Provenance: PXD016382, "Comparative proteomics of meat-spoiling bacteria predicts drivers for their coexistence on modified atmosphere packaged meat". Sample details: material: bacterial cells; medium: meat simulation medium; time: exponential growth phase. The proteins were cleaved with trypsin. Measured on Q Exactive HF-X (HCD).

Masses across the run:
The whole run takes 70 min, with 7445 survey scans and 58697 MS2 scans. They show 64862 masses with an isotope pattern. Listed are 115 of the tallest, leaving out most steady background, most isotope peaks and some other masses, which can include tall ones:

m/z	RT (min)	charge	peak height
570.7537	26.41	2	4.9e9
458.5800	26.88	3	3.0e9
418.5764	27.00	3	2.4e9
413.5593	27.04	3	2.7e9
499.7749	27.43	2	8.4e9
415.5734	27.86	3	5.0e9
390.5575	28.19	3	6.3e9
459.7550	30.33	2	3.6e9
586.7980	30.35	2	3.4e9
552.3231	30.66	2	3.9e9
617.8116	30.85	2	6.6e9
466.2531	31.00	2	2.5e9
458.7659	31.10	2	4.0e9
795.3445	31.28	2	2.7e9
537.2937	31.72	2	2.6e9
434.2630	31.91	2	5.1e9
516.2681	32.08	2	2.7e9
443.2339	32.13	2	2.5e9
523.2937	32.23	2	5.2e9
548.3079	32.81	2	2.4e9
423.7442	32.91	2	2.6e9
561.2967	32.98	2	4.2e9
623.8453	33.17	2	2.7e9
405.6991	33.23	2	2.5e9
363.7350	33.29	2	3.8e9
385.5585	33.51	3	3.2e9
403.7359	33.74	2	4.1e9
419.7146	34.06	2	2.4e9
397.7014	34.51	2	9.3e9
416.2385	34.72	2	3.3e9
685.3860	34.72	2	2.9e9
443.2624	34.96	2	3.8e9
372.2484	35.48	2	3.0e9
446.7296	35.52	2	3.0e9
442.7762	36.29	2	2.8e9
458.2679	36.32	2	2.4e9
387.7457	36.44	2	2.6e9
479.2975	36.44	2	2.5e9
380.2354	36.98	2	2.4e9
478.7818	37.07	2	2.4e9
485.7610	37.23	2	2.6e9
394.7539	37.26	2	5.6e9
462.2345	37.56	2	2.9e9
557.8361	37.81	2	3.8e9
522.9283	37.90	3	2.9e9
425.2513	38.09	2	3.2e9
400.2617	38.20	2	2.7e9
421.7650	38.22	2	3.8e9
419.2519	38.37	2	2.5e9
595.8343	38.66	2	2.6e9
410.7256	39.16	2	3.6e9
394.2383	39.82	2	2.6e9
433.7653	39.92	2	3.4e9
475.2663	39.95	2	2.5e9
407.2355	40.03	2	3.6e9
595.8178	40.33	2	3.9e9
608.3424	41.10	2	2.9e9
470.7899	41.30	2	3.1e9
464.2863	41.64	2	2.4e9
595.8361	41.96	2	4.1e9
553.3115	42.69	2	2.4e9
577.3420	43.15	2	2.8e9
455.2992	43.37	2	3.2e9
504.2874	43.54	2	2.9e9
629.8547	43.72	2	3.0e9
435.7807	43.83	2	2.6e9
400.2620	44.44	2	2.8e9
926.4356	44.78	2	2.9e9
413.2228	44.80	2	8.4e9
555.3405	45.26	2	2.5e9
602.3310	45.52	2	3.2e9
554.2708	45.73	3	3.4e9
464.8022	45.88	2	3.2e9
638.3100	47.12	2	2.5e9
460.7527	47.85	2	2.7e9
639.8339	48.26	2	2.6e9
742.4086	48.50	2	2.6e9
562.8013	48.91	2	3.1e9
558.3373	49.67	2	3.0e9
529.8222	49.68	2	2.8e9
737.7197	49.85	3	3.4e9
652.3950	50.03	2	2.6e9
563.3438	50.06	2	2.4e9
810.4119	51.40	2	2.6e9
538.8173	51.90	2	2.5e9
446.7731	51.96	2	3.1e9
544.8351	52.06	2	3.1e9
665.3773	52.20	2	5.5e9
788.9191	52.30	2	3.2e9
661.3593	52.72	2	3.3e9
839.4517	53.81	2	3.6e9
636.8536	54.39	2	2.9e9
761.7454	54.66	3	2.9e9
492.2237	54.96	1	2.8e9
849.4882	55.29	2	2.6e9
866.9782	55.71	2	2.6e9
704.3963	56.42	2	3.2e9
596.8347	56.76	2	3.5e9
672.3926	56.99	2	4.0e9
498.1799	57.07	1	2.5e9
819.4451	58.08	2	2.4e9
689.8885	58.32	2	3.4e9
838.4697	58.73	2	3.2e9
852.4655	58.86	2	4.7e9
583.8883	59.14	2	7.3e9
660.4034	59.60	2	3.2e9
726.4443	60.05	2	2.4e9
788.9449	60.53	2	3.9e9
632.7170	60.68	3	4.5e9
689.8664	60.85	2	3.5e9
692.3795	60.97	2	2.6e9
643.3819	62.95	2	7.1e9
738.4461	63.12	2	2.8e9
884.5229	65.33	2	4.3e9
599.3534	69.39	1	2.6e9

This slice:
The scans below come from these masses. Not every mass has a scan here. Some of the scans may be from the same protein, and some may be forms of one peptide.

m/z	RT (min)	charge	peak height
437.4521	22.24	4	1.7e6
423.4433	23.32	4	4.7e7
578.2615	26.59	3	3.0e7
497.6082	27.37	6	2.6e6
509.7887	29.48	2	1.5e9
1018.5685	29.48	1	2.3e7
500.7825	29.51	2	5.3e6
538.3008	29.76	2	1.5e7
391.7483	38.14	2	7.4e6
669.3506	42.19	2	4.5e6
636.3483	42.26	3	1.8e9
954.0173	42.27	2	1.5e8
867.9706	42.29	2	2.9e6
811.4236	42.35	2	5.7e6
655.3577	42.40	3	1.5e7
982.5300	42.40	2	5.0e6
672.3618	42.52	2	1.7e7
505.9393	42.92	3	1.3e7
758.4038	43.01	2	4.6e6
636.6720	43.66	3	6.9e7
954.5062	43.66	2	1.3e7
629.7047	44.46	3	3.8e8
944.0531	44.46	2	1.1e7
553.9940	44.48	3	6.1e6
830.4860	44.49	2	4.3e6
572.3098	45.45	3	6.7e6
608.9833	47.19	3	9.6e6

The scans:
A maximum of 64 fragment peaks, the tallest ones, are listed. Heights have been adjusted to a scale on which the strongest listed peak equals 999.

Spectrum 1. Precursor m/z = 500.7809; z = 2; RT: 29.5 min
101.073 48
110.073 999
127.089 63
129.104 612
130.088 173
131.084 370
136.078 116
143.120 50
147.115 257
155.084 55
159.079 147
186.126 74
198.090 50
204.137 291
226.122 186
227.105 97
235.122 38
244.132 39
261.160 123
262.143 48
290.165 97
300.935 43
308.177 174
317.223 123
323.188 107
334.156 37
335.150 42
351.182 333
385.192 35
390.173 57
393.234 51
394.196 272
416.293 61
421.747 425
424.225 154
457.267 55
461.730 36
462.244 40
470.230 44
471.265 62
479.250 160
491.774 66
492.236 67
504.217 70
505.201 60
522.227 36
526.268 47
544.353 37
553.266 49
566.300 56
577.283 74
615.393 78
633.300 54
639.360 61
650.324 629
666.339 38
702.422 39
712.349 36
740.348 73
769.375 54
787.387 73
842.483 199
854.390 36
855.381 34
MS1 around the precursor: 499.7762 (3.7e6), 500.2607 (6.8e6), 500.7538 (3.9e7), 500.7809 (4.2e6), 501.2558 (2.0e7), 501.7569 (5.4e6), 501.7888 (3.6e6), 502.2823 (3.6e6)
Peak annotations: {"147.115": "y1", "204.137": "y2", "317.223": "y3", "416.293": "y4", "544.353": "y5", "615.393": "y6", "702.422": "y7", "393.234": "y8^2+", "842.483": "y9", "421.747": "y9^2+", "457.267": "y10^2+", "159.079": "b2", "129.104": "y1-18", "130.088": "y1-17", "186.126": "y2-18", "198.090": "b3-18", "131.084": "a2", "491.774": "parent-18^2+", "101.073": "imm Q"}
Plausible peptides:
1. SAGT[-18.0106]SAQVLGK (75%)
2. SAGTS[-18.0106]AQVLGK (10%)
Localization is not certain.

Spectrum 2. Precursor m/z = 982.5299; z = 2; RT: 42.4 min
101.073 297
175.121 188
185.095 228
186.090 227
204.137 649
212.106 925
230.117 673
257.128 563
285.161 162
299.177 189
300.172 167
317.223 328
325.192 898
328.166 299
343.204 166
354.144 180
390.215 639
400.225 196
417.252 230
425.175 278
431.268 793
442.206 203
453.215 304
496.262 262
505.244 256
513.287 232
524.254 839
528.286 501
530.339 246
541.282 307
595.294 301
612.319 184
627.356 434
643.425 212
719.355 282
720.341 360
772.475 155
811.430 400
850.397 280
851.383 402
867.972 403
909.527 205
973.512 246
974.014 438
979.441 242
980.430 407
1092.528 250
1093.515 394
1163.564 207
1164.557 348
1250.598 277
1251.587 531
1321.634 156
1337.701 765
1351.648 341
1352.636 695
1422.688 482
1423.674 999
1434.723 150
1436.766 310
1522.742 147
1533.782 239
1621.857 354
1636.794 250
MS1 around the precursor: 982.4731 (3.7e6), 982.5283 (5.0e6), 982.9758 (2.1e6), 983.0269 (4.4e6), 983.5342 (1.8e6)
Peak annotations: {"204.137": "y2", "317.223": "y3", "431.268": "y4", "530.339": "y5", "643.425": "y6", "772.475": "y7", "909.527": "y8", "1337.701": "y12", "1436.766": "y13", "1621.857": "y15", "811.430": "y15^2+", "867.972": "y16^2+", "230.117": "b2", "343.204": "b3", "400.225": "b4", "528.286": "b5", "627.356": "b6", "1321.634": "b12", "1434.723": "b13", "1533.782": "b14", "212.106": "b2-18", "325.192": "b3-18", "101.073": "a1", "974.014": "parent-17^2+", "186.090": "internal GQ", "285.161": "internal GQV", "299.177": "internal IGQ"}
Plausible peptides:
1. [+57.0215]-ATIGQVGNEQHELVNIGK (75%)

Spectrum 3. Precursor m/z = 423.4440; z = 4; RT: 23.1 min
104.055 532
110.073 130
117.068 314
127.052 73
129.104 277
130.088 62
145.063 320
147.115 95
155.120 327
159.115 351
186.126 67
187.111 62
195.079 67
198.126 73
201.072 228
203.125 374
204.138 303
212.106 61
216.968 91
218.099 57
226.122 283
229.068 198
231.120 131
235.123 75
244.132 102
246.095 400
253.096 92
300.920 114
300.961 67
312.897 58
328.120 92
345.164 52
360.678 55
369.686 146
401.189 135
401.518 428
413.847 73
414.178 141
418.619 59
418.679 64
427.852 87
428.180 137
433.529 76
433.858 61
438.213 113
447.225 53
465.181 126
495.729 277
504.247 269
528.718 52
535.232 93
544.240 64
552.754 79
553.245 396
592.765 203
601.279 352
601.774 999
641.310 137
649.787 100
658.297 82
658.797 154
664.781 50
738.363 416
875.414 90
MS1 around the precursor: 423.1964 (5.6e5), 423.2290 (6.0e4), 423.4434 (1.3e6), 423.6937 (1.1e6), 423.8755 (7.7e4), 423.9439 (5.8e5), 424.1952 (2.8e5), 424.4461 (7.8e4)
Peak annotations: {"147.115": "y1", "204.138": "y2", "447.225": "y5", "504.247": "y6", "641.310": "y7", "738.363": "y8", "369.686": "y8^2+", "875.414": "y9", "438.213": "y9^2+", "495.729": "y10^2+", "552.754": "y11^2+", "601.279": "y12^2+", "401.189": "y12^3+", "658.797": "y13^2+", "145.063": "b2", "244.132": "b3", "129.104": "y1-18", "130.088": "y1-17", "186.126": "y2-18", "187.111": "y2-17", "360.678": "y8-18^2+", "544.240": "y11-17^2+", "592.765": "y12-17^2+", "649.787": "y13-18^2+", "127.052": "b2-18", "226.122": "b3-18", "117.068": "a2", "203.125": "internal VM-28", "212.106": "internal PN", "231.120": "internal VM", "235.123": "internal HP", "253.096": "internal DH", "535.232": "internal PHGGGE", "104.055": "imm M", "110.073": "imm H"}
Plausible peptides:
1. GSVMN[+0.9840]PNDHPHGGGEGK (55%)
2. GSVMNPN[+0.9840]DHPHGGGEGK (40%)
3. GSVMNPNDHPHGGGEGK at M+1 (5%)

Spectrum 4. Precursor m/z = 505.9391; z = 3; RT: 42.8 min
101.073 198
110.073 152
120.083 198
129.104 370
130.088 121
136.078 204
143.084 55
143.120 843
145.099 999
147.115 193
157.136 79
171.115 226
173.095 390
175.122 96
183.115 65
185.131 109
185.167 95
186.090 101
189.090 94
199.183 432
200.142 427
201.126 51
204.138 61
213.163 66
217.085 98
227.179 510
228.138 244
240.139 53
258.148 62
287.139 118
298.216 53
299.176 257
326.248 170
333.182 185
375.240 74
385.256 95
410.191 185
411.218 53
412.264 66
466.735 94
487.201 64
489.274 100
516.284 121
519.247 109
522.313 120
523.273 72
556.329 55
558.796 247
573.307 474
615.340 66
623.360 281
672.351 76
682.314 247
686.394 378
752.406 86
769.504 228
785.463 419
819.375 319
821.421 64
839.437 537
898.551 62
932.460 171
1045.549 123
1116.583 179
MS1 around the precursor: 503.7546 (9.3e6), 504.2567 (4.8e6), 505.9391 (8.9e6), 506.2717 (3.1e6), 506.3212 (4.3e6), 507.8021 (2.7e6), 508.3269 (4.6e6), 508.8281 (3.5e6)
Peak annotations: {"147.115": "y1", "333.182": "y3", "519.247": "y5", "682.314": "y6", "819.375": "y7", "410.191": "y7^2+", "932.460": "y8", "466.735": "y8^2+", "1045.549": "y9", "523.273": "y9^2+", "1116.583": "y10", "558.796": "y10^2+", "615.340": "y11^2+", "173.095": "b2", "287.139": "b3", "129.104": "y1-18", "130.088": "y1-17", "258.148": "y2-18", "145.099": "a2", "298.216": "internal IAL", "299.176": "internal ANI", "412.264": "internal NIAL", "487.201": "internal HYAD", "110.073": "imm H", "136.078": "imm Y"}
Plausible peptides:
1. TANIALIHYADGEK (99%)
Likely interfering peptide: ILVLGPSGAGK [z=2] - y2 204.138, b2 227.179, b3 326.248, y6 516.284, y7 573.307, y8 686.394, y9 785.463, y10 898.551

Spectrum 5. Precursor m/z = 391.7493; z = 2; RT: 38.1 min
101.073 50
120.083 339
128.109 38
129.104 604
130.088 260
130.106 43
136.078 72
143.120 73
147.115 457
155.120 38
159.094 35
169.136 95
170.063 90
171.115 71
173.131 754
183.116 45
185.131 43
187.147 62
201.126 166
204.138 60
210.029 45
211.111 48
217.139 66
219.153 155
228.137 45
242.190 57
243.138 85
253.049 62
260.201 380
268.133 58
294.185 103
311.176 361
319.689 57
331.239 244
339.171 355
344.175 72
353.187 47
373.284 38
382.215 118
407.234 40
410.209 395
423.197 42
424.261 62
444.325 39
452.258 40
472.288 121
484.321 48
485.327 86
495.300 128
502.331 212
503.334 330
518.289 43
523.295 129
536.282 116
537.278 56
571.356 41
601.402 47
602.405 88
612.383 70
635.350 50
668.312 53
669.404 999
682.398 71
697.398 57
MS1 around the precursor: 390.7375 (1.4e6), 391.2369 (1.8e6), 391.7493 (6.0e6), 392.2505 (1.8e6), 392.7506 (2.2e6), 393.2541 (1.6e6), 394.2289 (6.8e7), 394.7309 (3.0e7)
Peak annotations: {"147.115": "y1", "260.201": "y2", "331.239": "y3", "444.325": "y4", "612.383": "y6", "669.404": "y7", "171.115": "b2", "268.133": "b3", "339.171": "b4", "452.258": "b5", "523.295": "b6", "129.104": "y1-18", "130.088": "y1-17", "242.190": "y2-18", "143.120": "a2", "311.176": "a4", "424.261": "a5", "495.300": "a6", "353.187": "internal N[-17.0265]ALA", "130.106": "y1-18 isotope"}
Plausible peptides:
1. IGN[-17.0265]ALALK (75%)

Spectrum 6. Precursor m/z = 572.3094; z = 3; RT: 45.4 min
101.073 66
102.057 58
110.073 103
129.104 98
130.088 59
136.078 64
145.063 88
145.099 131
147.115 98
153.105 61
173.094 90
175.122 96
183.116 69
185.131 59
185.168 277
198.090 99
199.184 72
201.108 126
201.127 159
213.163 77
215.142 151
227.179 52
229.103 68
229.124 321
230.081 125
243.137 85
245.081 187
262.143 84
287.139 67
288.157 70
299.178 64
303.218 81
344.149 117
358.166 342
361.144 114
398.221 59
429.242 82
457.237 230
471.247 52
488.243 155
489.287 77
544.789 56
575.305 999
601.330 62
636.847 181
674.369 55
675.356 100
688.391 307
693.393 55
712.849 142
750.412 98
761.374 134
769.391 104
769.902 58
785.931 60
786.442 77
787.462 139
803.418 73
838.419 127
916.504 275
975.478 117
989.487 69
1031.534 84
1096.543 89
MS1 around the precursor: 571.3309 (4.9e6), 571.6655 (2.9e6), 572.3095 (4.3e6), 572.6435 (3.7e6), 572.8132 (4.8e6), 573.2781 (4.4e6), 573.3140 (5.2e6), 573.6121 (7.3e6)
Peak annotations: {"175.122": "y1", "303.218": "y2", "489.287": "y4", "675.356": "y6", "838.419": "y7", "975.478": "y8", "488.243": "y8^2+", "544.789": "y9^2+", "601.330": "y10^2+", "636.847": "y11^2+", "693.393": "y12^2+", "750.412": "y13^2+", "785.931": "y14^2+", "145.063": "b1", "198.090": "b2-18", "102.057": "imm E", "110.073": "imm H", "136.078": "imm Y"}
Plausible peptides:
1. [+43.0058]-TANIALIHYADGEKR (85%)

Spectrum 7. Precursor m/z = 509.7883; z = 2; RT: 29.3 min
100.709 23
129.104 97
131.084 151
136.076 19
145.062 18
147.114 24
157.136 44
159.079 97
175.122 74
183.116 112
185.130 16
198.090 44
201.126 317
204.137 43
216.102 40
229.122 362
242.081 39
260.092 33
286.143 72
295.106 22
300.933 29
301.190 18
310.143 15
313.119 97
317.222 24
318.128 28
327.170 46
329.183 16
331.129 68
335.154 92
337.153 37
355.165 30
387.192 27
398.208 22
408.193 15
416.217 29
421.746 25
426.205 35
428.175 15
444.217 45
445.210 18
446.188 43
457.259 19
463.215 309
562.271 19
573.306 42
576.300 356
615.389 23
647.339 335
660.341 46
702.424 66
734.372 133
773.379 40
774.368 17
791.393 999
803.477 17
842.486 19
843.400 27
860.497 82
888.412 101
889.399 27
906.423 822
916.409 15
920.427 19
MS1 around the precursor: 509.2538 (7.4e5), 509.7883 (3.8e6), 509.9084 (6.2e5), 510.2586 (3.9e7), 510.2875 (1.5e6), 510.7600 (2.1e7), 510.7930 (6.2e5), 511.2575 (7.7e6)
Peak annotations: {"147.114": "y1", "204.137": "y2", "317.222": "y3", "615.389": "y6", "702.424": "y7", "803.477": "y8", "860.497": "y9", "159.079": "b2", "216.102": "b3", "129.104": "y1-18", "842.486": "y9-18", "421.746": "y9-18^2+", "457.259": "y10-18^2+", "198.090": "b3-18", "131.084": "a2"}
Plausible peptides:
1. SAGTSAQVLGK (90%)

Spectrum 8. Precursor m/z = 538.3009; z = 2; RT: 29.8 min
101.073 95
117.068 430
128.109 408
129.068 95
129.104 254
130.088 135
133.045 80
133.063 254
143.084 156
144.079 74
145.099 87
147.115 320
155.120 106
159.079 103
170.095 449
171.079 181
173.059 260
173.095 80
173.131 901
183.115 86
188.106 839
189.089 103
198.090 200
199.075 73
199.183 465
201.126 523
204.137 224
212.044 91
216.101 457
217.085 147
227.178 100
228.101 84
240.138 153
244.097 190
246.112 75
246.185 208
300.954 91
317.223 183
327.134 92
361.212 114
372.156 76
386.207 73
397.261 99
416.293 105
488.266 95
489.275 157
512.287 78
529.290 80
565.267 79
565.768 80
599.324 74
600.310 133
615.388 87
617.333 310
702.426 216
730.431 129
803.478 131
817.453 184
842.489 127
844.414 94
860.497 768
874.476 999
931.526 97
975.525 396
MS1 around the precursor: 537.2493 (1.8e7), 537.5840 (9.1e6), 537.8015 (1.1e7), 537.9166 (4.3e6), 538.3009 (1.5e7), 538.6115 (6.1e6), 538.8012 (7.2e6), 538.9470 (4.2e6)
Relative to scan 7, this peptide measures about 57.03 Da heavier. Recurring here: that scan's y1, y2, y3, y6, y7, y8 and y9. Shifted by that mass: that scan's b2 to 216.101.
Peak annotations: {"147.115": "y1", "204.137": "y2", "317.223": "y3", "416.293": "y4", "615.388": "y6", "702.426": "y7", "803.478": "y8", "860.497": "y9", "931.526": "y10", "216.101": "b2", "129.104": "y1-18", "130.088": "y1-17", "842.489": "y9-18", "198.090": "b2-18", "117.068": "a1", "188.106": "a2", "529.290": "parent-18^2+", "228.101": "internal GTS-18", "246.112": "internal GTS", "386.207": "internal SAQV", "101.073": "imm Q"}
Plausible peptides:
1. [+57.0215]-SAGTSAQVLGK (70%)
Likely interfering peptide: VTGSIQQDVK [z=2] - b2 201.126, y2 246.185, y3 361.212, y4 489.275, y5 617.333, y7 817.453, y8 874.476, y9 975.525

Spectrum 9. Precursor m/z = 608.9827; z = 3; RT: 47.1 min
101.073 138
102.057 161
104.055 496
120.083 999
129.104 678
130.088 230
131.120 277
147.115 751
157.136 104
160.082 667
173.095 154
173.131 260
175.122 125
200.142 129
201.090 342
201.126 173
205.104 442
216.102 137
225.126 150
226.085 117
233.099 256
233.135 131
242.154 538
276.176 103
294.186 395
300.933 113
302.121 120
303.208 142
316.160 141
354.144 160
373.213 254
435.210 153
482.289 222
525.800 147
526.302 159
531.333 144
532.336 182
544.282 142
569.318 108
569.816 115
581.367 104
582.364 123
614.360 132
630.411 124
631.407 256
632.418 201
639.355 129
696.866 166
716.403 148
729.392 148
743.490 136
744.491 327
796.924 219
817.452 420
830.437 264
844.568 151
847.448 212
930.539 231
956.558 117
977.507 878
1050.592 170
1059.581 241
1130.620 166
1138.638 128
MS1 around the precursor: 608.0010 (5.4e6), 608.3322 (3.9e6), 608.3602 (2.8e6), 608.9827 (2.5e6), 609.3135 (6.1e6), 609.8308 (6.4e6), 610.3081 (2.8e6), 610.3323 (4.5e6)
Peak annotations: {"147.115": "y1", "373.213": "y3", "716.403": "y6", "817.452": "y7", "930.539": "y8", "1059.581": "y9", "1130.620": "y10", "639.355": "y11^2+", "696.866": "y12^2+", "796.924": "y14^2+", "847.448": "y15^2+", "233.099": "b2", "129.104": "y1-18", "130.088": "y1-17", "242.154": "y4-18^2+", "302.121": "b3-18", "205.104": "a2", "102.057": "imm E", "104.055": "imm M", "120.083": "imm F"}
Plausible peptides:
1. MTSLDFAEITTNKPEK (99%)

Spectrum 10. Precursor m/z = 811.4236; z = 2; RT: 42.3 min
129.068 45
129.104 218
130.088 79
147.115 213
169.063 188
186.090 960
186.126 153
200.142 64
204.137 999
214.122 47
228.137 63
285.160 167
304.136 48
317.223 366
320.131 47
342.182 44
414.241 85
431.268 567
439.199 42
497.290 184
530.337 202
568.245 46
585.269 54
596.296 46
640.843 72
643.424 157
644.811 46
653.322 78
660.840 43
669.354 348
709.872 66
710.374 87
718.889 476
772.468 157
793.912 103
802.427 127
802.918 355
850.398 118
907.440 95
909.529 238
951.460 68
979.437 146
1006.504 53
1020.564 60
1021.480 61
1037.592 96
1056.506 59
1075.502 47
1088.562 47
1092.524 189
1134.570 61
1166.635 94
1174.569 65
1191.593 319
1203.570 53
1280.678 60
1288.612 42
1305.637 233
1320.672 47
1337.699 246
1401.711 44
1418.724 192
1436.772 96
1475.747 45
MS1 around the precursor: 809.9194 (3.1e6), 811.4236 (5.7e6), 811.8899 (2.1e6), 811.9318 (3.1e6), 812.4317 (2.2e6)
Peak annotations: {"147.115": "y1", "204.137": "y2", "317.223": "y3", "431.268": "y4", "530.337": "y5", "643.424": "y6", "772.468": "y7", "909.529": "y8", "1037.592": "y9", "1166.635": "y10", "1280.678": "y11", "640.843": "y11^2+", "1337.699": "y12", "669.354": "y12^2+", "1436.772": "y13", "718.889": "y13^2+", "186.090": "b2", "285.160": "b3", "342.182": "b4", "585.269": "b6", "850.398": "b8", "979.437": "b9", "1092.524": "b10", "1191.593": "b11", "596.296": "b11^2+", "1305.637": "b12", "653.322": "b12^2+", "1418.724": "b13", "709.872": "b13^2+", "1475.747": "b14", "129.104": "y1-18", "130.088": "y1-17", "186.126": "y2-18", "414.241": "y4-17", "1020.564": "y9-17", "1320.672": "y12-17", "660.840": "y12-17^2+", "710.374": "y13-17^2+", "169.063": "b2-17", "439.199": "b5-17", "568.245": "b6-17", "1075.502": "b10-17", "1174.569": "b11-17", "1288.612": "b12-17", "644.811": "b12-17^2+", "802.427": "parent-18^2+", "802.918": "parent-17^2+", "200.142": "internal QV-28", "214.122": "internal VN", "228.137": "internal QV"}
Plausible peptides:
1. GQVGNEQHELVNIGK (90%)

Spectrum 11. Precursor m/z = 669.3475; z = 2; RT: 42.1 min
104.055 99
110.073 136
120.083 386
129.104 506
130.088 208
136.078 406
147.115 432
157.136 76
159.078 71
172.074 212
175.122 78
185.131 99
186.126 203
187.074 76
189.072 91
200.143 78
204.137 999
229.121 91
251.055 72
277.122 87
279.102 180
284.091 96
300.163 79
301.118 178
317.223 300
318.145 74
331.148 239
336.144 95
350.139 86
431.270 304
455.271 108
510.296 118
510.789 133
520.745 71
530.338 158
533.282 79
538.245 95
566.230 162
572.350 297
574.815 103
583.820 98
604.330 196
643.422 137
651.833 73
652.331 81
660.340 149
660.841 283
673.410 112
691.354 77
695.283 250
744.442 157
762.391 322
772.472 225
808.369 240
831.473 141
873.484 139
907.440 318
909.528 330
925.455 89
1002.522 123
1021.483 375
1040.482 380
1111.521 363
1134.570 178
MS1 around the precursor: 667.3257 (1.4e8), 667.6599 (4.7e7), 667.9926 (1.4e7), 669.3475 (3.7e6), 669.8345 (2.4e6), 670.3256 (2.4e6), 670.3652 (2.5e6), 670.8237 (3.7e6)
Compared with scan 10, this peptide measures about 284.15 Da lighter. Recurring here: that scan's y1, y2, y3, y4, y5, y6, y7 and y8. Moved by the same mass: scan 10's b6 to 301.118 (b3 here), b9 to 695.283 (b6 here), b10 to 808.369 (b7 here), b11 to 907.440 (b8 here), b12 to 1021.483 (b9 here).
Peak annotations: {"147.115": "y1", "204.137": "y2", "317.223": "y3", "431.270": "y4", "530.338": "y5", "643.422": "y6", "772.472": "y7", "909.528": "y8", "455.271": "y8^2+", "583.820": "y10^2+", "172.074": "b2", "301.118": "b3", "695.283": "b6", "808.369": "b7", "907.440": "b8", "1021.483": "b9", "1134.570": "b10", "129.104": "y1-18", "130.088": "y1-17", "186.126": "y2-18", "510.296": "y9-18^2+", "510.789": "y9-17^2+", "574.815": "y10-18^2+", "284.091": "b3-17", "660.841": "parent-17^2+", "110.073": "imm H"}
Plausible peptides:
1. GNEQHELVNIGK (90%)

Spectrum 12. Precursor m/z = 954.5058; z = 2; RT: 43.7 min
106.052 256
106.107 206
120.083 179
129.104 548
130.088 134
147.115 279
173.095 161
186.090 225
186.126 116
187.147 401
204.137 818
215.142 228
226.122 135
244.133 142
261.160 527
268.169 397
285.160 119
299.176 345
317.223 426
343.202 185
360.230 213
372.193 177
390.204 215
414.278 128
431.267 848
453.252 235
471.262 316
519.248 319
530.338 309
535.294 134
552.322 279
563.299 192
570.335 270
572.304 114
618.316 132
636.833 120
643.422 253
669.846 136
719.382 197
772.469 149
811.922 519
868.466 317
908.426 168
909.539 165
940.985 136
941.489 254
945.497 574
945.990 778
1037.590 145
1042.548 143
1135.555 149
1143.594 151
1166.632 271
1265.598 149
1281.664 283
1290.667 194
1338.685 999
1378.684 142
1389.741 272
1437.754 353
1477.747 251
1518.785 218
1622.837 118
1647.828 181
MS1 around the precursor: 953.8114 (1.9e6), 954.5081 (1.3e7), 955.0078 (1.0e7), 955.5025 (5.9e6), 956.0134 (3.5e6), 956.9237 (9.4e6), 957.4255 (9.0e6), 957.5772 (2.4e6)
Relative to scan 10, this peptide measures about 286.16 Da heavier. The peaks in common include that scan's y2, y3, y4, y5, y6, y7, y9 and y10. Moved by the same mass: scan 10's b9 to 1265.598 (b12 here), b10 to 1378.684 (b13 here), b11 to 1477.747 (b14 here).
Peak annotations: {"147.115": "y1", "204.137": "y2", "317.223": "y3", "431.267": "y4", "530.338": "y5", "643.422": "y6", "772.469": "y7", "1037.590": "y9", "1166.632": "y10", "1281.664": "y11", "1338.685": "y12", "669.846": "y12^2+", "1437.754": "y13", "719.382": "y13^2+", "1622.837": "y15", "811.922": "y15^2+", "868.466": "y16^2+", "173.095": "b2", "343.202": "b4", "471.262": "b5", "570.335": "b6", "1265.598": "b12", "1378.684": "b13", "1477.747": "b14", "129.104": "y1-18", "130.088": "y1-17", "186.126": "y2-18", "268.169": "b3-18", "453.252": "b5-18", "552.322": "b6-18", "945.497": "parent-18^2+", "945.990": "parent-17^2+", "186.090": "internal GQ", "187.147": "internal TI-28", "215.142": "internal TI", "285.160": "internal GQV", "299.176": "internal IGQ"}
Plausible peptides:
1. ATIGQVGN[+0.9840]EQHELVNIGK (99%)

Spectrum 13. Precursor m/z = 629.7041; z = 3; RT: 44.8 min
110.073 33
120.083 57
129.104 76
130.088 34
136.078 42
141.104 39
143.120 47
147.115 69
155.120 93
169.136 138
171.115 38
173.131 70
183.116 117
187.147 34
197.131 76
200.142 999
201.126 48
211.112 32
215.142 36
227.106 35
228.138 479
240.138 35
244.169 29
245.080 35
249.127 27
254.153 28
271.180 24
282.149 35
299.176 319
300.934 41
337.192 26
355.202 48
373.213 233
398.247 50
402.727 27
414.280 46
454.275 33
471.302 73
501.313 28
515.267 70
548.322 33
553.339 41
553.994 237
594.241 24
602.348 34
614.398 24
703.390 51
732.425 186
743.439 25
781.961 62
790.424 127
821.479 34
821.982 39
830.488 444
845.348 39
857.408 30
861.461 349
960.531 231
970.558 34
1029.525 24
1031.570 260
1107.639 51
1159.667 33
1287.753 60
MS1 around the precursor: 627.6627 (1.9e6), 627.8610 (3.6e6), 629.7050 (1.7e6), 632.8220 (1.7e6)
Peak annotations: {"147.115": "y1", "373.213": "y3", "501.313": "y4", "614.398": "y5", "743.439": "y6", "1107.639": "y9", "732.425": "y13^2+", "781.961": "y14^2+", "830.488": "y15^2+", "553.994": "y15^3+", "228.138": "b2", "1031.570": "b10", "129.104": "y1-18", "130.088": "y1-17", "355.202": "y3-18", "1287.753": "y11-18", "821.479": "y15-18^2+", "821.982": "y15-17^2+", "211.112": "b2-17", "200.142": "a2", "169.136": "internal PV-28", "173.131": "internal TV-28", "183.116": "internal TV-18", "197.131": "internal PV", "201.126": "internal TV", "227.106": "internal PE", "254.153": "internal PVG", "454.275": "internal PVGTV", "553.339": "internal PVGTVV", "110.073": "imm H"}
Plausible peptides:
1. NIPVGTVVHNIELKPEK (99%)
Likely interfering peptide: NLAVASTMGPGLK [z=2] - b3 299.176, b4 398.247, y4 414.280, y5 471.302, y7 703.390, y8 790.424, y9 861.461, y10 960.531

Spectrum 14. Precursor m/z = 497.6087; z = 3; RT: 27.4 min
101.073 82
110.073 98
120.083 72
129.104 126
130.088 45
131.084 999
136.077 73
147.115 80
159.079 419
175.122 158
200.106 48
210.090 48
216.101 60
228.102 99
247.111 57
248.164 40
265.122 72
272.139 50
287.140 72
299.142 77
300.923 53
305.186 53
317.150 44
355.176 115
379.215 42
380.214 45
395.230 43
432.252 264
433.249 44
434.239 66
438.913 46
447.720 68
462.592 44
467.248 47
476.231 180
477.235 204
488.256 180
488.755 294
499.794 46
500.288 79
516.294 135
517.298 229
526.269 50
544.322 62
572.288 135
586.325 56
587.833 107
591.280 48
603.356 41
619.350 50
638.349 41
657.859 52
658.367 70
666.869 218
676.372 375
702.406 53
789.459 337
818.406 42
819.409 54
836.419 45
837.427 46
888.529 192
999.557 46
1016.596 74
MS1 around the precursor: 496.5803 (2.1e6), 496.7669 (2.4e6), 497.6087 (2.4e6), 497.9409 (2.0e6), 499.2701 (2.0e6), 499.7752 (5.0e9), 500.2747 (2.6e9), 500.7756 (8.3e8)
Against scan 7, this peptide measures about 472.24 Da heavier. Shared peaks include scan 7's b2, b3 and y1. Shifted by that mass: scan 7's y2 to 676.372 (y6 here), y3 to 789.459 (y7 here).
Peak annotations: {"147.115": "y1", "248.164": "y2", "305.186": "y3", "619.350": "y5", "676.372": "y6", "789.459": "y7", "395.230": "y7^2+", "888.529": "y8", "1016.596": "y9", "544.322": "y10^2+", "587.833": "y11^2+", "666.869": "y13^2+", "159.079": "b2", "216.101": "b3", "317.150": "b4", "129.104": "y1-18", "130.088": "y1-17", "658.367": "y6-18", "999.557": "y9-17", "499.794": "y9-18^2+", "500.288": "y9-17^2+", "657.859": "y13-18^2+", "299.142": "b4-18", "131.084": "a2", "200.106": "internal AQ", "287.140": "internal SAQ", "101.073": "imm Q"}
Plausible peptides:
1. SAGTSAQVLGK[+57.0215]EGTK (70%)

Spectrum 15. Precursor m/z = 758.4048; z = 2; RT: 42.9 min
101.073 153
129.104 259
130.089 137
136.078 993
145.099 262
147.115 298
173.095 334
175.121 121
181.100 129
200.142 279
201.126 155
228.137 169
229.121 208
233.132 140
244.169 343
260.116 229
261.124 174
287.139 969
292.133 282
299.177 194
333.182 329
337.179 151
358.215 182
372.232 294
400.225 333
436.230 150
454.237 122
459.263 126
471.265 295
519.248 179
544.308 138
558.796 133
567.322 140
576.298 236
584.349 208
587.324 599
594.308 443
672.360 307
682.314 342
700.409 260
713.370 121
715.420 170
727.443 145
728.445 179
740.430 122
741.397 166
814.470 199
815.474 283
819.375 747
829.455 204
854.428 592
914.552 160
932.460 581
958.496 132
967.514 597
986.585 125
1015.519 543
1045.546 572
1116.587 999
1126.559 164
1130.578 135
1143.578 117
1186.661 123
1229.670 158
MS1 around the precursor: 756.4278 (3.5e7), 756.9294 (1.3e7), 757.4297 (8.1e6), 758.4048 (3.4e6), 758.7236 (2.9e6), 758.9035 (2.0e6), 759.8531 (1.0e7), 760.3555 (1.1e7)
Same neutral mass as scan 4, at another charge and at about the same time. Recurring here: scan 4's y3, y5, y6, y7, y8, y9, y10 and y10^2+.
Peak annotations: {"147.115": "y1", "333.182": "y3", "519.248": "y5", "682.314": "y6", "819.375": "y7", "932.460": "y8", "1045.546": "y9", "1116.587": "y10", "558.796": "y10^2+", "1229.670": "y11", "672.360": "y12^2+", "173.095": "b2", "287.139": "b3", "400.225": "b4", "471.265": "b5", "584.349": "b6", "129.104": "y1-18", "130.089": "y1-17", "454.237": "b5-17", "567.322": "b6-17", "145.099": "a2", "372.232": "a4", "200.142": "internal NI-28", "228.137": "internal NI", "299.177": "internal ANI", "136.078": "imm Y"}
Plausible peptides:
1. TANIALIHYADGEK (99%)

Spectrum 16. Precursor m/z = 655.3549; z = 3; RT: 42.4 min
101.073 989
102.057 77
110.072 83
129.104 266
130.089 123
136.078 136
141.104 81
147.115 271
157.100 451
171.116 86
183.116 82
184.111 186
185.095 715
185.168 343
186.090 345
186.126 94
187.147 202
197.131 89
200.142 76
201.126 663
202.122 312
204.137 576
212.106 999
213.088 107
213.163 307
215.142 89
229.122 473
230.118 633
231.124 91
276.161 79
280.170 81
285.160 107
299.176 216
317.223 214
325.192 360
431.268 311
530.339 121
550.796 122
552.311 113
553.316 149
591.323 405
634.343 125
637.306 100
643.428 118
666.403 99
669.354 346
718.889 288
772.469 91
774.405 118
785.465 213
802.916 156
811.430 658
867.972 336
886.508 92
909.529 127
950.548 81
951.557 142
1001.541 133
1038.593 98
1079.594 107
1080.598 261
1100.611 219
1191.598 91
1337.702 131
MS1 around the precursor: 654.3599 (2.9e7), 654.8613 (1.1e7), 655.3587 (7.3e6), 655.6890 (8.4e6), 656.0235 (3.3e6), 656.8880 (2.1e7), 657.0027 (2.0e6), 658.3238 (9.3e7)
Relative to scan 12, the neutral mass is about 56.05 Da heavier. Shared peaks include scan 12's y1, y2, y3, y4, y5, y6 and y7. Moved by the same mass: scan 12's y11 to 1337.702 (y12 here).
Peak annotations: {"147.115": "y1", "204.137": "y2", "317.223": "y3", "431.268": "y4", "530.339": "y5", "643.428": "y6", "772.469": "y7", "909.529": "y8", "1337.702": "y12", "669.354": "y12^2+", "718.889": "y13^2+", "811.430": "y15^2+", "867.972": "y16^2+", "230.118": "b2", "129.104": "y1-18", "130.089": "y1-17", "186.126": "y2-18", "774.405": "y14-17^2+", "802.916": "y15-17^2+", "212.106": "b2-18", "325.192": "b3-18", "101.073": "a1", "202.122": "a2", "157.100": "internal VG", "171.116": "internal IG", "185.168": "internal LV-28", "186.090": "internal GQ", "187.147": "internal TI-28", "197.131": "internal TI-18", "213.163": "internal LV", "215.142": "internal TI", "285.160": "internal GQV", "299.176": "internal IGQ", "102.057": "imm E", "110.072": "imm H"}
Plausible peptides:
1. [+57.0215]-ATIGQVGNEQHELVNIGK (70%)

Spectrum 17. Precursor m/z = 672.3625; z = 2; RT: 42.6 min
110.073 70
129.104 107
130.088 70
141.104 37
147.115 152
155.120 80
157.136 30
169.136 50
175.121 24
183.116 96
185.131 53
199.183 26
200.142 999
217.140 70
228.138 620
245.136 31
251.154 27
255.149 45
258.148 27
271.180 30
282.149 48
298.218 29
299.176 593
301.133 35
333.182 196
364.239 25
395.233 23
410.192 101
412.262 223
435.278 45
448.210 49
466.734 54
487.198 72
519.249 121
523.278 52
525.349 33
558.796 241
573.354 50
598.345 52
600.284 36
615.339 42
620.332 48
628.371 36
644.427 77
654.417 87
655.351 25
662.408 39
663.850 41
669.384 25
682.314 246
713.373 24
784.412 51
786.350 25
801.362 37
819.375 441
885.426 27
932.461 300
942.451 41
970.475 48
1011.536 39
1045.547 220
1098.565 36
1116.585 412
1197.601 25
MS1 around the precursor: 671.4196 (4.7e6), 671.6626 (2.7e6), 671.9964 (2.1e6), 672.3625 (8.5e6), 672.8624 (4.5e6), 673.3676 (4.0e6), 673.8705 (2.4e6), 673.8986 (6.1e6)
Against scan 15, the neutral mass is about 172.08 Da lighter. Recurring here: that scan's y3, y5, y6, y7, y8, y9, y10 and y10^2+. Shifted by that mass: that scan's b4 to 228.138 (b2 here), b5 to 299.176 (b3 here), b6 to 412.262 (b4 here).
Peak annotations: {"147.115": "y1", "333.182": "y3", "448.210": "y4", "519.249": "y5", "682.314": "y6", "819.375": "y7", "410.192": "y7^2+", "932.461": "y8", "466.734": "y8^2+", "1045.547": "y9", "523.278": "y9^2+", "1116.585": "y10", "558.796": "y10^2+", "615.339": "y11^2+", "228.138": "b2", "299.176": "b3", "412.262": "b4", "525.349": "b5", "662.408": "b6", "1011.536": "b9", "1197.601": "b11", "129.104": "y1-18", "130.088": "y1-17", "258.148": "y2-18", "801.362": "y7-18", "1098.565": "y10-18", "282.149": "b3-17", "395.233": "b4-17", "200.142": "a2", "271.180": "a3", "663.850": "parent-17^2+", "157.136": "internal IA-28", "185.131": "internal IA", "251.154": "internal IH", "298.218": "internal IAL", "301.133": "internal HY", "364.239": "internal LIH", "435.278": "internal ALIH", "487.198": "internal HYAD", "110.073": "imm H"}
Plausible peptides:
1. NIALIHYADGEK (99%)

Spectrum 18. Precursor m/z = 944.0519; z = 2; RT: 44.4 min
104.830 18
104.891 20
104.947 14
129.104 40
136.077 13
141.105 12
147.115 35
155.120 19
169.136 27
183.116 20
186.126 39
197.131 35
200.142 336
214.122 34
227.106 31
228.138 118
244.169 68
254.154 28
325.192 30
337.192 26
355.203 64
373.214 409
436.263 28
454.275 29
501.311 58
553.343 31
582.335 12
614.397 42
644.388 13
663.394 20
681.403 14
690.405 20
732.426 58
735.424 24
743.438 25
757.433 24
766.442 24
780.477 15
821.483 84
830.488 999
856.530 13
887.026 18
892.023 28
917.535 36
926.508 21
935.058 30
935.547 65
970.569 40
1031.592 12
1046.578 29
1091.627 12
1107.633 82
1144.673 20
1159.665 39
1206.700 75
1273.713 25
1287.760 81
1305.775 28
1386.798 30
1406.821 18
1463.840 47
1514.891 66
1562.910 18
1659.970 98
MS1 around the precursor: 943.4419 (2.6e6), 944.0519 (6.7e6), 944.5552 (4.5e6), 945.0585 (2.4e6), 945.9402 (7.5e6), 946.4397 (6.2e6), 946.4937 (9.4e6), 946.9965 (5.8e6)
Same neutral mass as scan 13, at another charge and at about the same time. Recurring here: scan 13's y1, y3, y4, y5, y6, y9, y13^2+ and y15^2+.
Peak annotations: {"147.115": "y1", "373.214": "y3", "501.311": "y4", "614.397": "y5", "743.438": "y6", "856.530": "y7", "970.569": "y8", "1107.633": "y9", "1206.700": "y10", "1305.775": "y11", "1406.821": "y12", "1463.840": "y13", "732.426": "y13^2+", "1562.910": "y14", "1659.970": "y15", "830.488": "y15^2+", "887.026": "y16^2+", "228.138": "b2", "325.192": "b3", "582.335": "b6", "681.403": "b7", "780.477": "b8", "917.535": "b9", "1144.673": "b11", "1273.713": "b12", "1386.798": "b13", "1514.891": "b14", "129.104": "y1-18", "355.203": "y3-18", "1287.760": "y11-18", "644.388": "y11-18^2+", "821.483": "y15-18^2+", "663.394": "b7-18", "200.142": "a2", "935.547": "parent-17^2+", "169.136": "internal PV-28", "197.131": "internal PV", "227.106": "internal PE", "254.154": "internal PVG", "454.275": "internal PVGTV", "553.343": "internal PVGTVV"}
Plausible peptides:
1. NIPVGTVVHNIELKPEK (99%)

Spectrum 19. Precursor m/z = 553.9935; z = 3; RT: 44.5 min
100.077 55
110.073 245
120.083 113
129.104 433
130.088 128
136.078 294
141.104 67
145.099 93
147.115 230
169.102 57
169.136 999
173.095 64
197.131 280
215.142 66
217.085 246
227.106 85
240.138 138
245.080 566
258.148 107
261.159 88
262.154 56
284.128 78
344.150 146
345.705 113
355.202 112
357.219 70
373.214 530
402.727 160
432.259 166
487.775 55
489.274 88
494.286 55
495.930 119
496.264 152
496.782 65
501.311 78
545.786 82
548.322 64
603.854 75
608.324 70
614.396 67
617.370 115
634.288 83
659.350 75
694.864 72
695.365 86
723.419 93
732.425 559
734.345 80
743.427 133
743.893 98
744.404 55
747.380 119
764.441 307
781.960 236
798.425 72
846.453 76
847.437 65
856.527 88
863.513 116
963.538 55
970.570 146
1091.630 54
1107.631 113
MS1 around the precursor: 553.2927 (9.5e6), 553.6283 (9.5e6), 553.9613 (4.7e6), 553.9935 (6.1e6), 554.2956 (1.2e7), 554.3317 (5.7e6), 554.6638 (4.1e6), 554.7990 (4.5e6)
Compared with scan 18, the neutral mass is about 227.13 Da lighter. The two peak together, so the shorter may have broken off the longer in the ion source. The peaks in common include that scan's y1, y3, y4, y5, y7, y8, y9 and y13^2+. Shifted by that mass: scan 18's b6 to 355.202 (b4 here).
Peak annotations: {"147.115": "y1", "373.214": "y3", "501.311": "y4", "614.396": "y5", "856.527": "y7", "970.570": "y8", "1107.631": "y9", "603.854": "y10^2+", "732.425": "y13^2+", "781.960": "y14^2+", "197.131": "b2", "355.202": "b4", "345.705": "b7^2+", "402.727": "b8^2+", "129.104": "y1-18", "130.088": "y1-17", "258.148": "y2-18", "723.419": "y13-18^2+", "169.136": "a2", "548.322": "parent-17^3+", "227.106": "internal PE", "357.219": "internal VGTV", "110.073": "imm H"}
Plausible peptides:
1. PVGTVVHNIELKPEK (99%)

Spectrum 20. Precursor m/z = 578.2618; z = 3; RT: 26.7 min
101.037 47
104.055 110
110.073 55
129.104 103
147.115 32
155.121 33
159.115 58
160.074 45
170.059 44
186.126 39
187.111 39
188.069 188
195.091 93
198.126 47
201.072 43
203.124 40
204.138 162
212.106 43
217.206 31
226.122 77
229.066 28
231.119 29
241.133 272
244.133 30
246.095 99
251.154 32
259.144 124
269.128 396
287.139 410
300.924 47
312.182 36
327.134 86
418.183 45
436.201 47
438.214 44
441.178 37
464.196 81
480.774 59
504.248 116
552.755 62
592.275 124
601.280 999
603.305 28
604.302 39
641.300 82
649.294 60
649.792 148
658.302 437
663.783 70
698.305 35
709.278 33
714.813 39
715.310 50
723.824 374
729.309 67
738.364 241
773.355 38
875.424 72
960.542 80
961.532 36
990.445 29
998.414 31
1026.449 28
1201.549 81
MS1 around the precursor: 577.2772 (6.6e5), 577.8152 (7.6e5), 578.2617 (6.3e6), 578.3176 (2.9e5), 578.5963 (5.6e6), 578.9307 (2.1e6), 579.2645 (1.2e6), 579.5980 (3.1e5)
Peak annotations: {"147.115": "y1", "204.138": "y2", "504.248": "y6", "738.364": "y8", "875.424": "y9", "438.214": "y9^2+", "990.445": "y10", "552.755": "y11^2+", "1201.549": "y12", "601.280": "y12^2+", "658.302": "y13^2+", "723.824": "y14^2+", "773.355": "y15^2+", "101.037": "b1", "188.069": "b2", "287.139": "b3", "418.183": "b4", "129.104": "y1-18", "186.126": "y2-18", "187.111": "y2-17", "592.275": "y12-18^2+", "649.294": "y13-18^2+", "649.792": "y13-17^2+", "714.813": "y14-18^2+", "715.310": "y14-17^2+", "170.059": "b2-18", "269.128": "b3-18", "663.783": "b13-17^2+", "160.074": "a2", "259.144": "a3", "195.091": "internal HG", "203.124": "internal VM-28", "212.106": "internal NP", "231.119": "internal VM", "246.095": "internal MN", "327.134": "internal PND", "441.178": "internal NPND", "464.196": "internal PNDH", "104.055": "imm M", "110.073": "imm H"}
Plausible peptides:
1. [+43.0058]-GSVMNPNDHPHGGGEGK (85%)

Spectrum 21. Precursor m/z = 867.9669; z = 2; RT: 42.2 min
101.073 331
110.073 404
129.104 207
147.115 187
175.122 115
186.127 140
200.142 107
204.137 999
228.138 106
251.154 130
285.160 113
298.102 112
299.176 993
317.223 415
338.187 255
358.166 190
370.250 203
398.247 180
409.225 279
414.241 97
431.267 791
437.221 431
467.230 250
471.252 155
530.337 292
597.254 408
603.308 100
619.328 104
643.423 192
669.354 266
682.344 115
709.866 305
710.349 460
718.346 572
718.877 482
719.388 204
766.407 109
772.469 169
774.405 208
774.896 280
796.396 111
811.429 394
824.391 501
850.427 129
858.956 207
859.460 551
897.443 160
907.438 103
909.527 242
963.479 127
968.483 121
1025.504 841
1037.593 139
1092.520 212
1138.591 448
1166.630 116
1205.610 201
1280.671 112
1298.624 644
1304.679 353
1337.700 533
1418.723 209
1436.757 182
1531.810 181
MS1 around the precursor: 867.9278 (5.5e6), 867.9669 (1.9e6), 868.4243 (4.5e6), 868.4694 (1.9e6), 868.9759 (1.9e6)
Relative to scan 10, the neutral mass is about 113.09 Da heavier. Shared peaks include that scan's y6, y7, y8, y9, y10, y11, y12 and y12^2+. Shifted by that mass: that scan's b2 to 299.176 (b3 here), b3 to 398.247 (b4 here), b8 to 963.479 (b9 here), b9 to 1092.520 (b10 here), b10 to 1205.610 (b11 here).
Peak annotations: {"147.115": "y1", "204.137": "y2", "317.223": "y3", "431.267": "y4", "530.337": "y5", "643.423": "y6", "772.469": "y7", "909.527": "y8", "1037.593": "y9", "1166.630": "y10", "1280.671": "y11", "1337.700": "y12", "669.354": "y12^2+", "811.429": "y15^2+", "299.176": "b3", "398.247": "b4", "963.479": "b9", "1092.520": "b10", "1205.610": "b11", "603.308": "b11^2+", "1304.679": "b12", "1418.723": "b13", "709.866": "b13^2+", "1531.810": "b14", "766.407": "b14^2+", "129.104": "y1-18", "186.127": "y2-18", "414.241": "y4-17", "774.405": "y14-17^2+", "370.250": "a4", "859.460": "parent-17^2+", "200.142": "internal QV-28", "228.138": "internal QV", "285.160": "internal GQV", "101.073": "imm Q", "110.073": "imm H"}
Plausible peptides:
1. IGQVGNEQHELVNIGK (90%)

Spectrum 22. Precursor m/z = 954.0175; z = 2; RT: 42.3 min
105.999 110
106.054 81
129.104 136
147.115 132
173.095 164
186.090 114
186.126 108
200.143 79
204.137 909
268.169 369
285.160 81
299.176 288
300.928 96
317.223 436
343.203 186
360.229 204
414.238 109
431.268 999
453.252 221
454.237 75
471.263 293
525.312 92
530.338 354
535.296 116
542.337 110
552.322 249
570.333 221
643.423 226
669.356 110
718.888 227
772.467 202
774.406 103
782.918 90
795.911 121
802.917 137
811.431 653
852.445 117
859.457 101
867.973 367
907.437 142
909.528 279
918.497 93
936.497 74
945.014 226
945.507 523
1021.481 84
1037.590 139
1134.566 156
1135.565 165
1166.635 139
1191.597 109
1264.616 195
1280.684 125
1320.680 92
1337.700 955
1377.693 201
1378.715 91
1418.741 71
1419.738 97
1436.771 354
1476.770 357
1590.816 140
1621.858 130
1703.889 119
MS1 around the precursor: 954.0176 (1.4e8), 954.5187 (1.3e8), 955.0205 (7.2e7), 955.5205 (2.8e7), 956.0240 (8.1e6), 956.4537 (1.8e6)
Against scan 12, this peptide measures about 0.98 Da lighter. Shared peaks include scan 12's y2, y3, y4, y5, y6, y7, y9 and y10. Shifted by that mass: that scan's b12 to 1264.616, b13 to 1377.693, b14 to 1476.770, y11 to 1280.684, y12 to 1337.700.
Peak annotations: {"147.115": "y1", "204.137": "y2", "317.223": "y3", "431.268": "y4", "530.338": "y5", "643.423": "y6", "772.467": "y7", "909.528": "y8", "1037.590": "y9", "1166.635": "y10", "1280.684": "y11", "1337.700": "y12", "669.356": "y12^2+", "1436.771": "y13", "718.888": "y13^2+", "782.918": "y14^2+", "1621.858": "y15", "811.431": "y15^2+", "867.973": "y16^2+", "918.497": "y17^2+", "173.095": "b2", "343.203": "b4", "471.263": "b5", "570.333": "b6", "1135.565": "b11", "1264.616": "b12", "1377.693": "b13", "1476.770": "b14", "1590.816": "b15", "795.911": "b15^2+", "1703.889": "b16", "852.445": "b16^2+", "129.104": "y1-18", "186.126": "y2-18", "414.238": "y4-17", "1320.680": "y12-17", "1419.738": "y13-17", "774.406": "y14-17^2+", "802.917": "y15-17^2+", "859.457": "y16-17^2+", "268.169": "b3-18", "453.252": "b5-18", "454.237": "b5-17", "552.322": "b6-18", "542.337": "a6", "945.014": "parent-18^2+", "945.507": "parent-17^2+", "186.090": "internal GQ", "285.160": "internal GQV", "299.176": "internal IGQ"}
Plausible peptides:
1. ATIGQVGNEQHELVNIGK (99%)

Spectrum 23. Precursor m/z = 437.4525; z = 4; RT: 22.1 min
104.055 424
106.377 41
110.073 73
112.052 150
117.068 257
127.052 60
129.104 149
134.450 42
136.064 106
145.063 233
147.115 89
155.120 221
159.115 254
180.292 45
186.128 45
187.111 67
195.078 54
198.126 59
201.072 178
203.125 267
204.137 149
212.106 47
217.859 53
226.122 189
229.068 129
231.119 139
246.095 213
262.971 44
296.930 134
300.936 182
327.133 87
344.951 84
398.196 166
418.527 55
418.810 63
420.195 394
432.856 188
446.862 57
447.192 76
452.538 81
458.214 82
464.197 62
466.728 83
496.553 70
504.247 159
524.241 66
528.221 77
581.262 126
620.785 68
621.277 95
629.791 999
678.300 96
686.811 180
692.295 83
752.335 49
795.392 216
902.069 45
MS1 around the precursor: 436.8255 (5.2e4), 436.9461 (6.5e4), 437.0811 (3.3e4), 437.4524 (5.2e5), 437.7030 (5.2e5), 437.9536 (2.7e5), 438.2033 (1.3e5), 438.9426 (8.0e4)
Compared with scan 20, the neutral mass is about 14.02 Da heavier. The peaks in common include that scan's y1, y2 and y6.
Peak annotations: {"147.115": "y1", "204.137": "y2", "504.247": "y6", "795.392": "y8", "398.196": "y8^2+", "466.728": "y9^2+", "524.241": "y10^2+", "581.262": "y11^2+", "629.791": "y12^2+", "420.195": "y12^3+", "686.811": "y13^2+", "752.335": "y14^2+", "145.063": "b2", "129.104": "y1-18", "186.128": "y2-18", "187.111": "y2-17", "458.214": "y9-17^2+", "620.785": "y12-18^2+", "621.277": "y12-17^2+", "678.300": "y13-17^2+", "127.052": "b2-18", "226.122": "b3-18", "117.068": "a2", "203.125": "internal VM-28", "212.106": "internal NP", "231.119": "internal VM", "246.095": "internal MN", "327.133": "internal PND", "464.197": "internal PNDH", "104.055": "imm M", "110.073": "imm H"}
Plausible peptides:
1. GSVMNPNDHPH[+57.0215]GGGEGK (70%)

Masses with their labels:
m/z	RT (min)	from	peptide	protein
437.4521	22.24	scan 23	GSVMNPNDHPH[+57.0215]GGGEGK (uncertain)	rplB, if the peptide is right
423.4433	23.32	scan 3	GSVMN[+0.9840]PNDHPHGGGEGK (modification uncertain)	rplB
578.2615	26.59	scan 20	[+43.0058]-GSVMNPNDHPHGGGEGK	rplB
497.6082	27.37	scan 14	SAGTSAQVLGK[+57.0215]EGTK (uncertain)	rplB, if the peptide is right
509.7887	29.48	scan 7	SAGTSAQVLGK	rplB
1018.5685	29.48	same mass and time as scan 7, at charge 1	SAGTSAQVLGK	rplB
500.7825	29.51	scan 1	SAGT[-18.0106]SAQVLGK (site uncertain)	rplB
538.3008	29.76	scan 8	[+57.0215]-SAGTSAQVLGK (uncertain)	rplB, if the peptide is right
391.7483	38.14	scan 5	IGN[-17.0265]ALALK (uncertain)	rplB, if the peptide is right
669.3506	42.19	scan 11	GNEQHELVNIGK	rplB
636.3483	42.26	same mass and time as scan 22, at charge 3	ATIGQVGNEQHELVNIGK	rplB
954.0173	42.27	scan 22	ATIGQVGNEQHELVNIGK	rplB
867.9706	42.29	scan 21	IGQVGNEQHELVNIGK	rplB
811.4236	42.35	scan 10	GQVGNEQHELVNIGK	rplB
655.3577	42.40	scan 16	[+57.0215]-ATIGQVGNEQHELVNIGK (uncertain)	rplB, if the peptide is right
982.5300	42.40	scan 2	[+57.0215]-ATIGQVGNEQHELVNIGK (uncertain)	rplB, if the peptide is right
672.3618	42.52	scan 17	NIALIHYADGEK	rplB
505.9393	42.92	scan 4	TANIALIHYADGEK	rplB
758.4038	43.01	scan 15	TANIALIHYADGEK	rplB
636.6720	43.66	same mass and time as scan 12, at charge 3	ATIGQVGN[+0.9840]EQHELVNIGK	rplB
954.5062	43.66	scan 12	ATIGQVGN[+0.9840]EQHELVNIGK	rplB
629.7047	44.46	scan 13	NIPVGTVVHNIELKPEK	rplB
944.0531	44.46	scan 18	NIPVGTVVHNIELKPEK	rplB
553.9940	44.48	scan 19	PVGTVVHNIELKPEK	rplB
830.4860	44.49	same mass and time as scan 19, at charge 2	PVGTVVHNIELKPEK	rplB
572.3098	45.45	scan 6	[+43.0058]-TANIALIHYADGEKR	rplB
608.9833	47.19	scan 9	MTSLDFAEITTNKPEK	rplB

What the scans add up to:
- Scans 1, 3, 4, 6, 7, 9, 10, 11, 12, 13, 15, 17, 18, 19, 20, 21 and 22: 12 peptides of Large ribosomal subunit protein uL2 (rplB, A0A1D2JV97). These scans cover residues 16-31, 88-102, 134-150, 157-167, 191-208 and 223-239 of its 277 residues. Scans 2, 5, 8, 14, 16 and 23 may belong here too.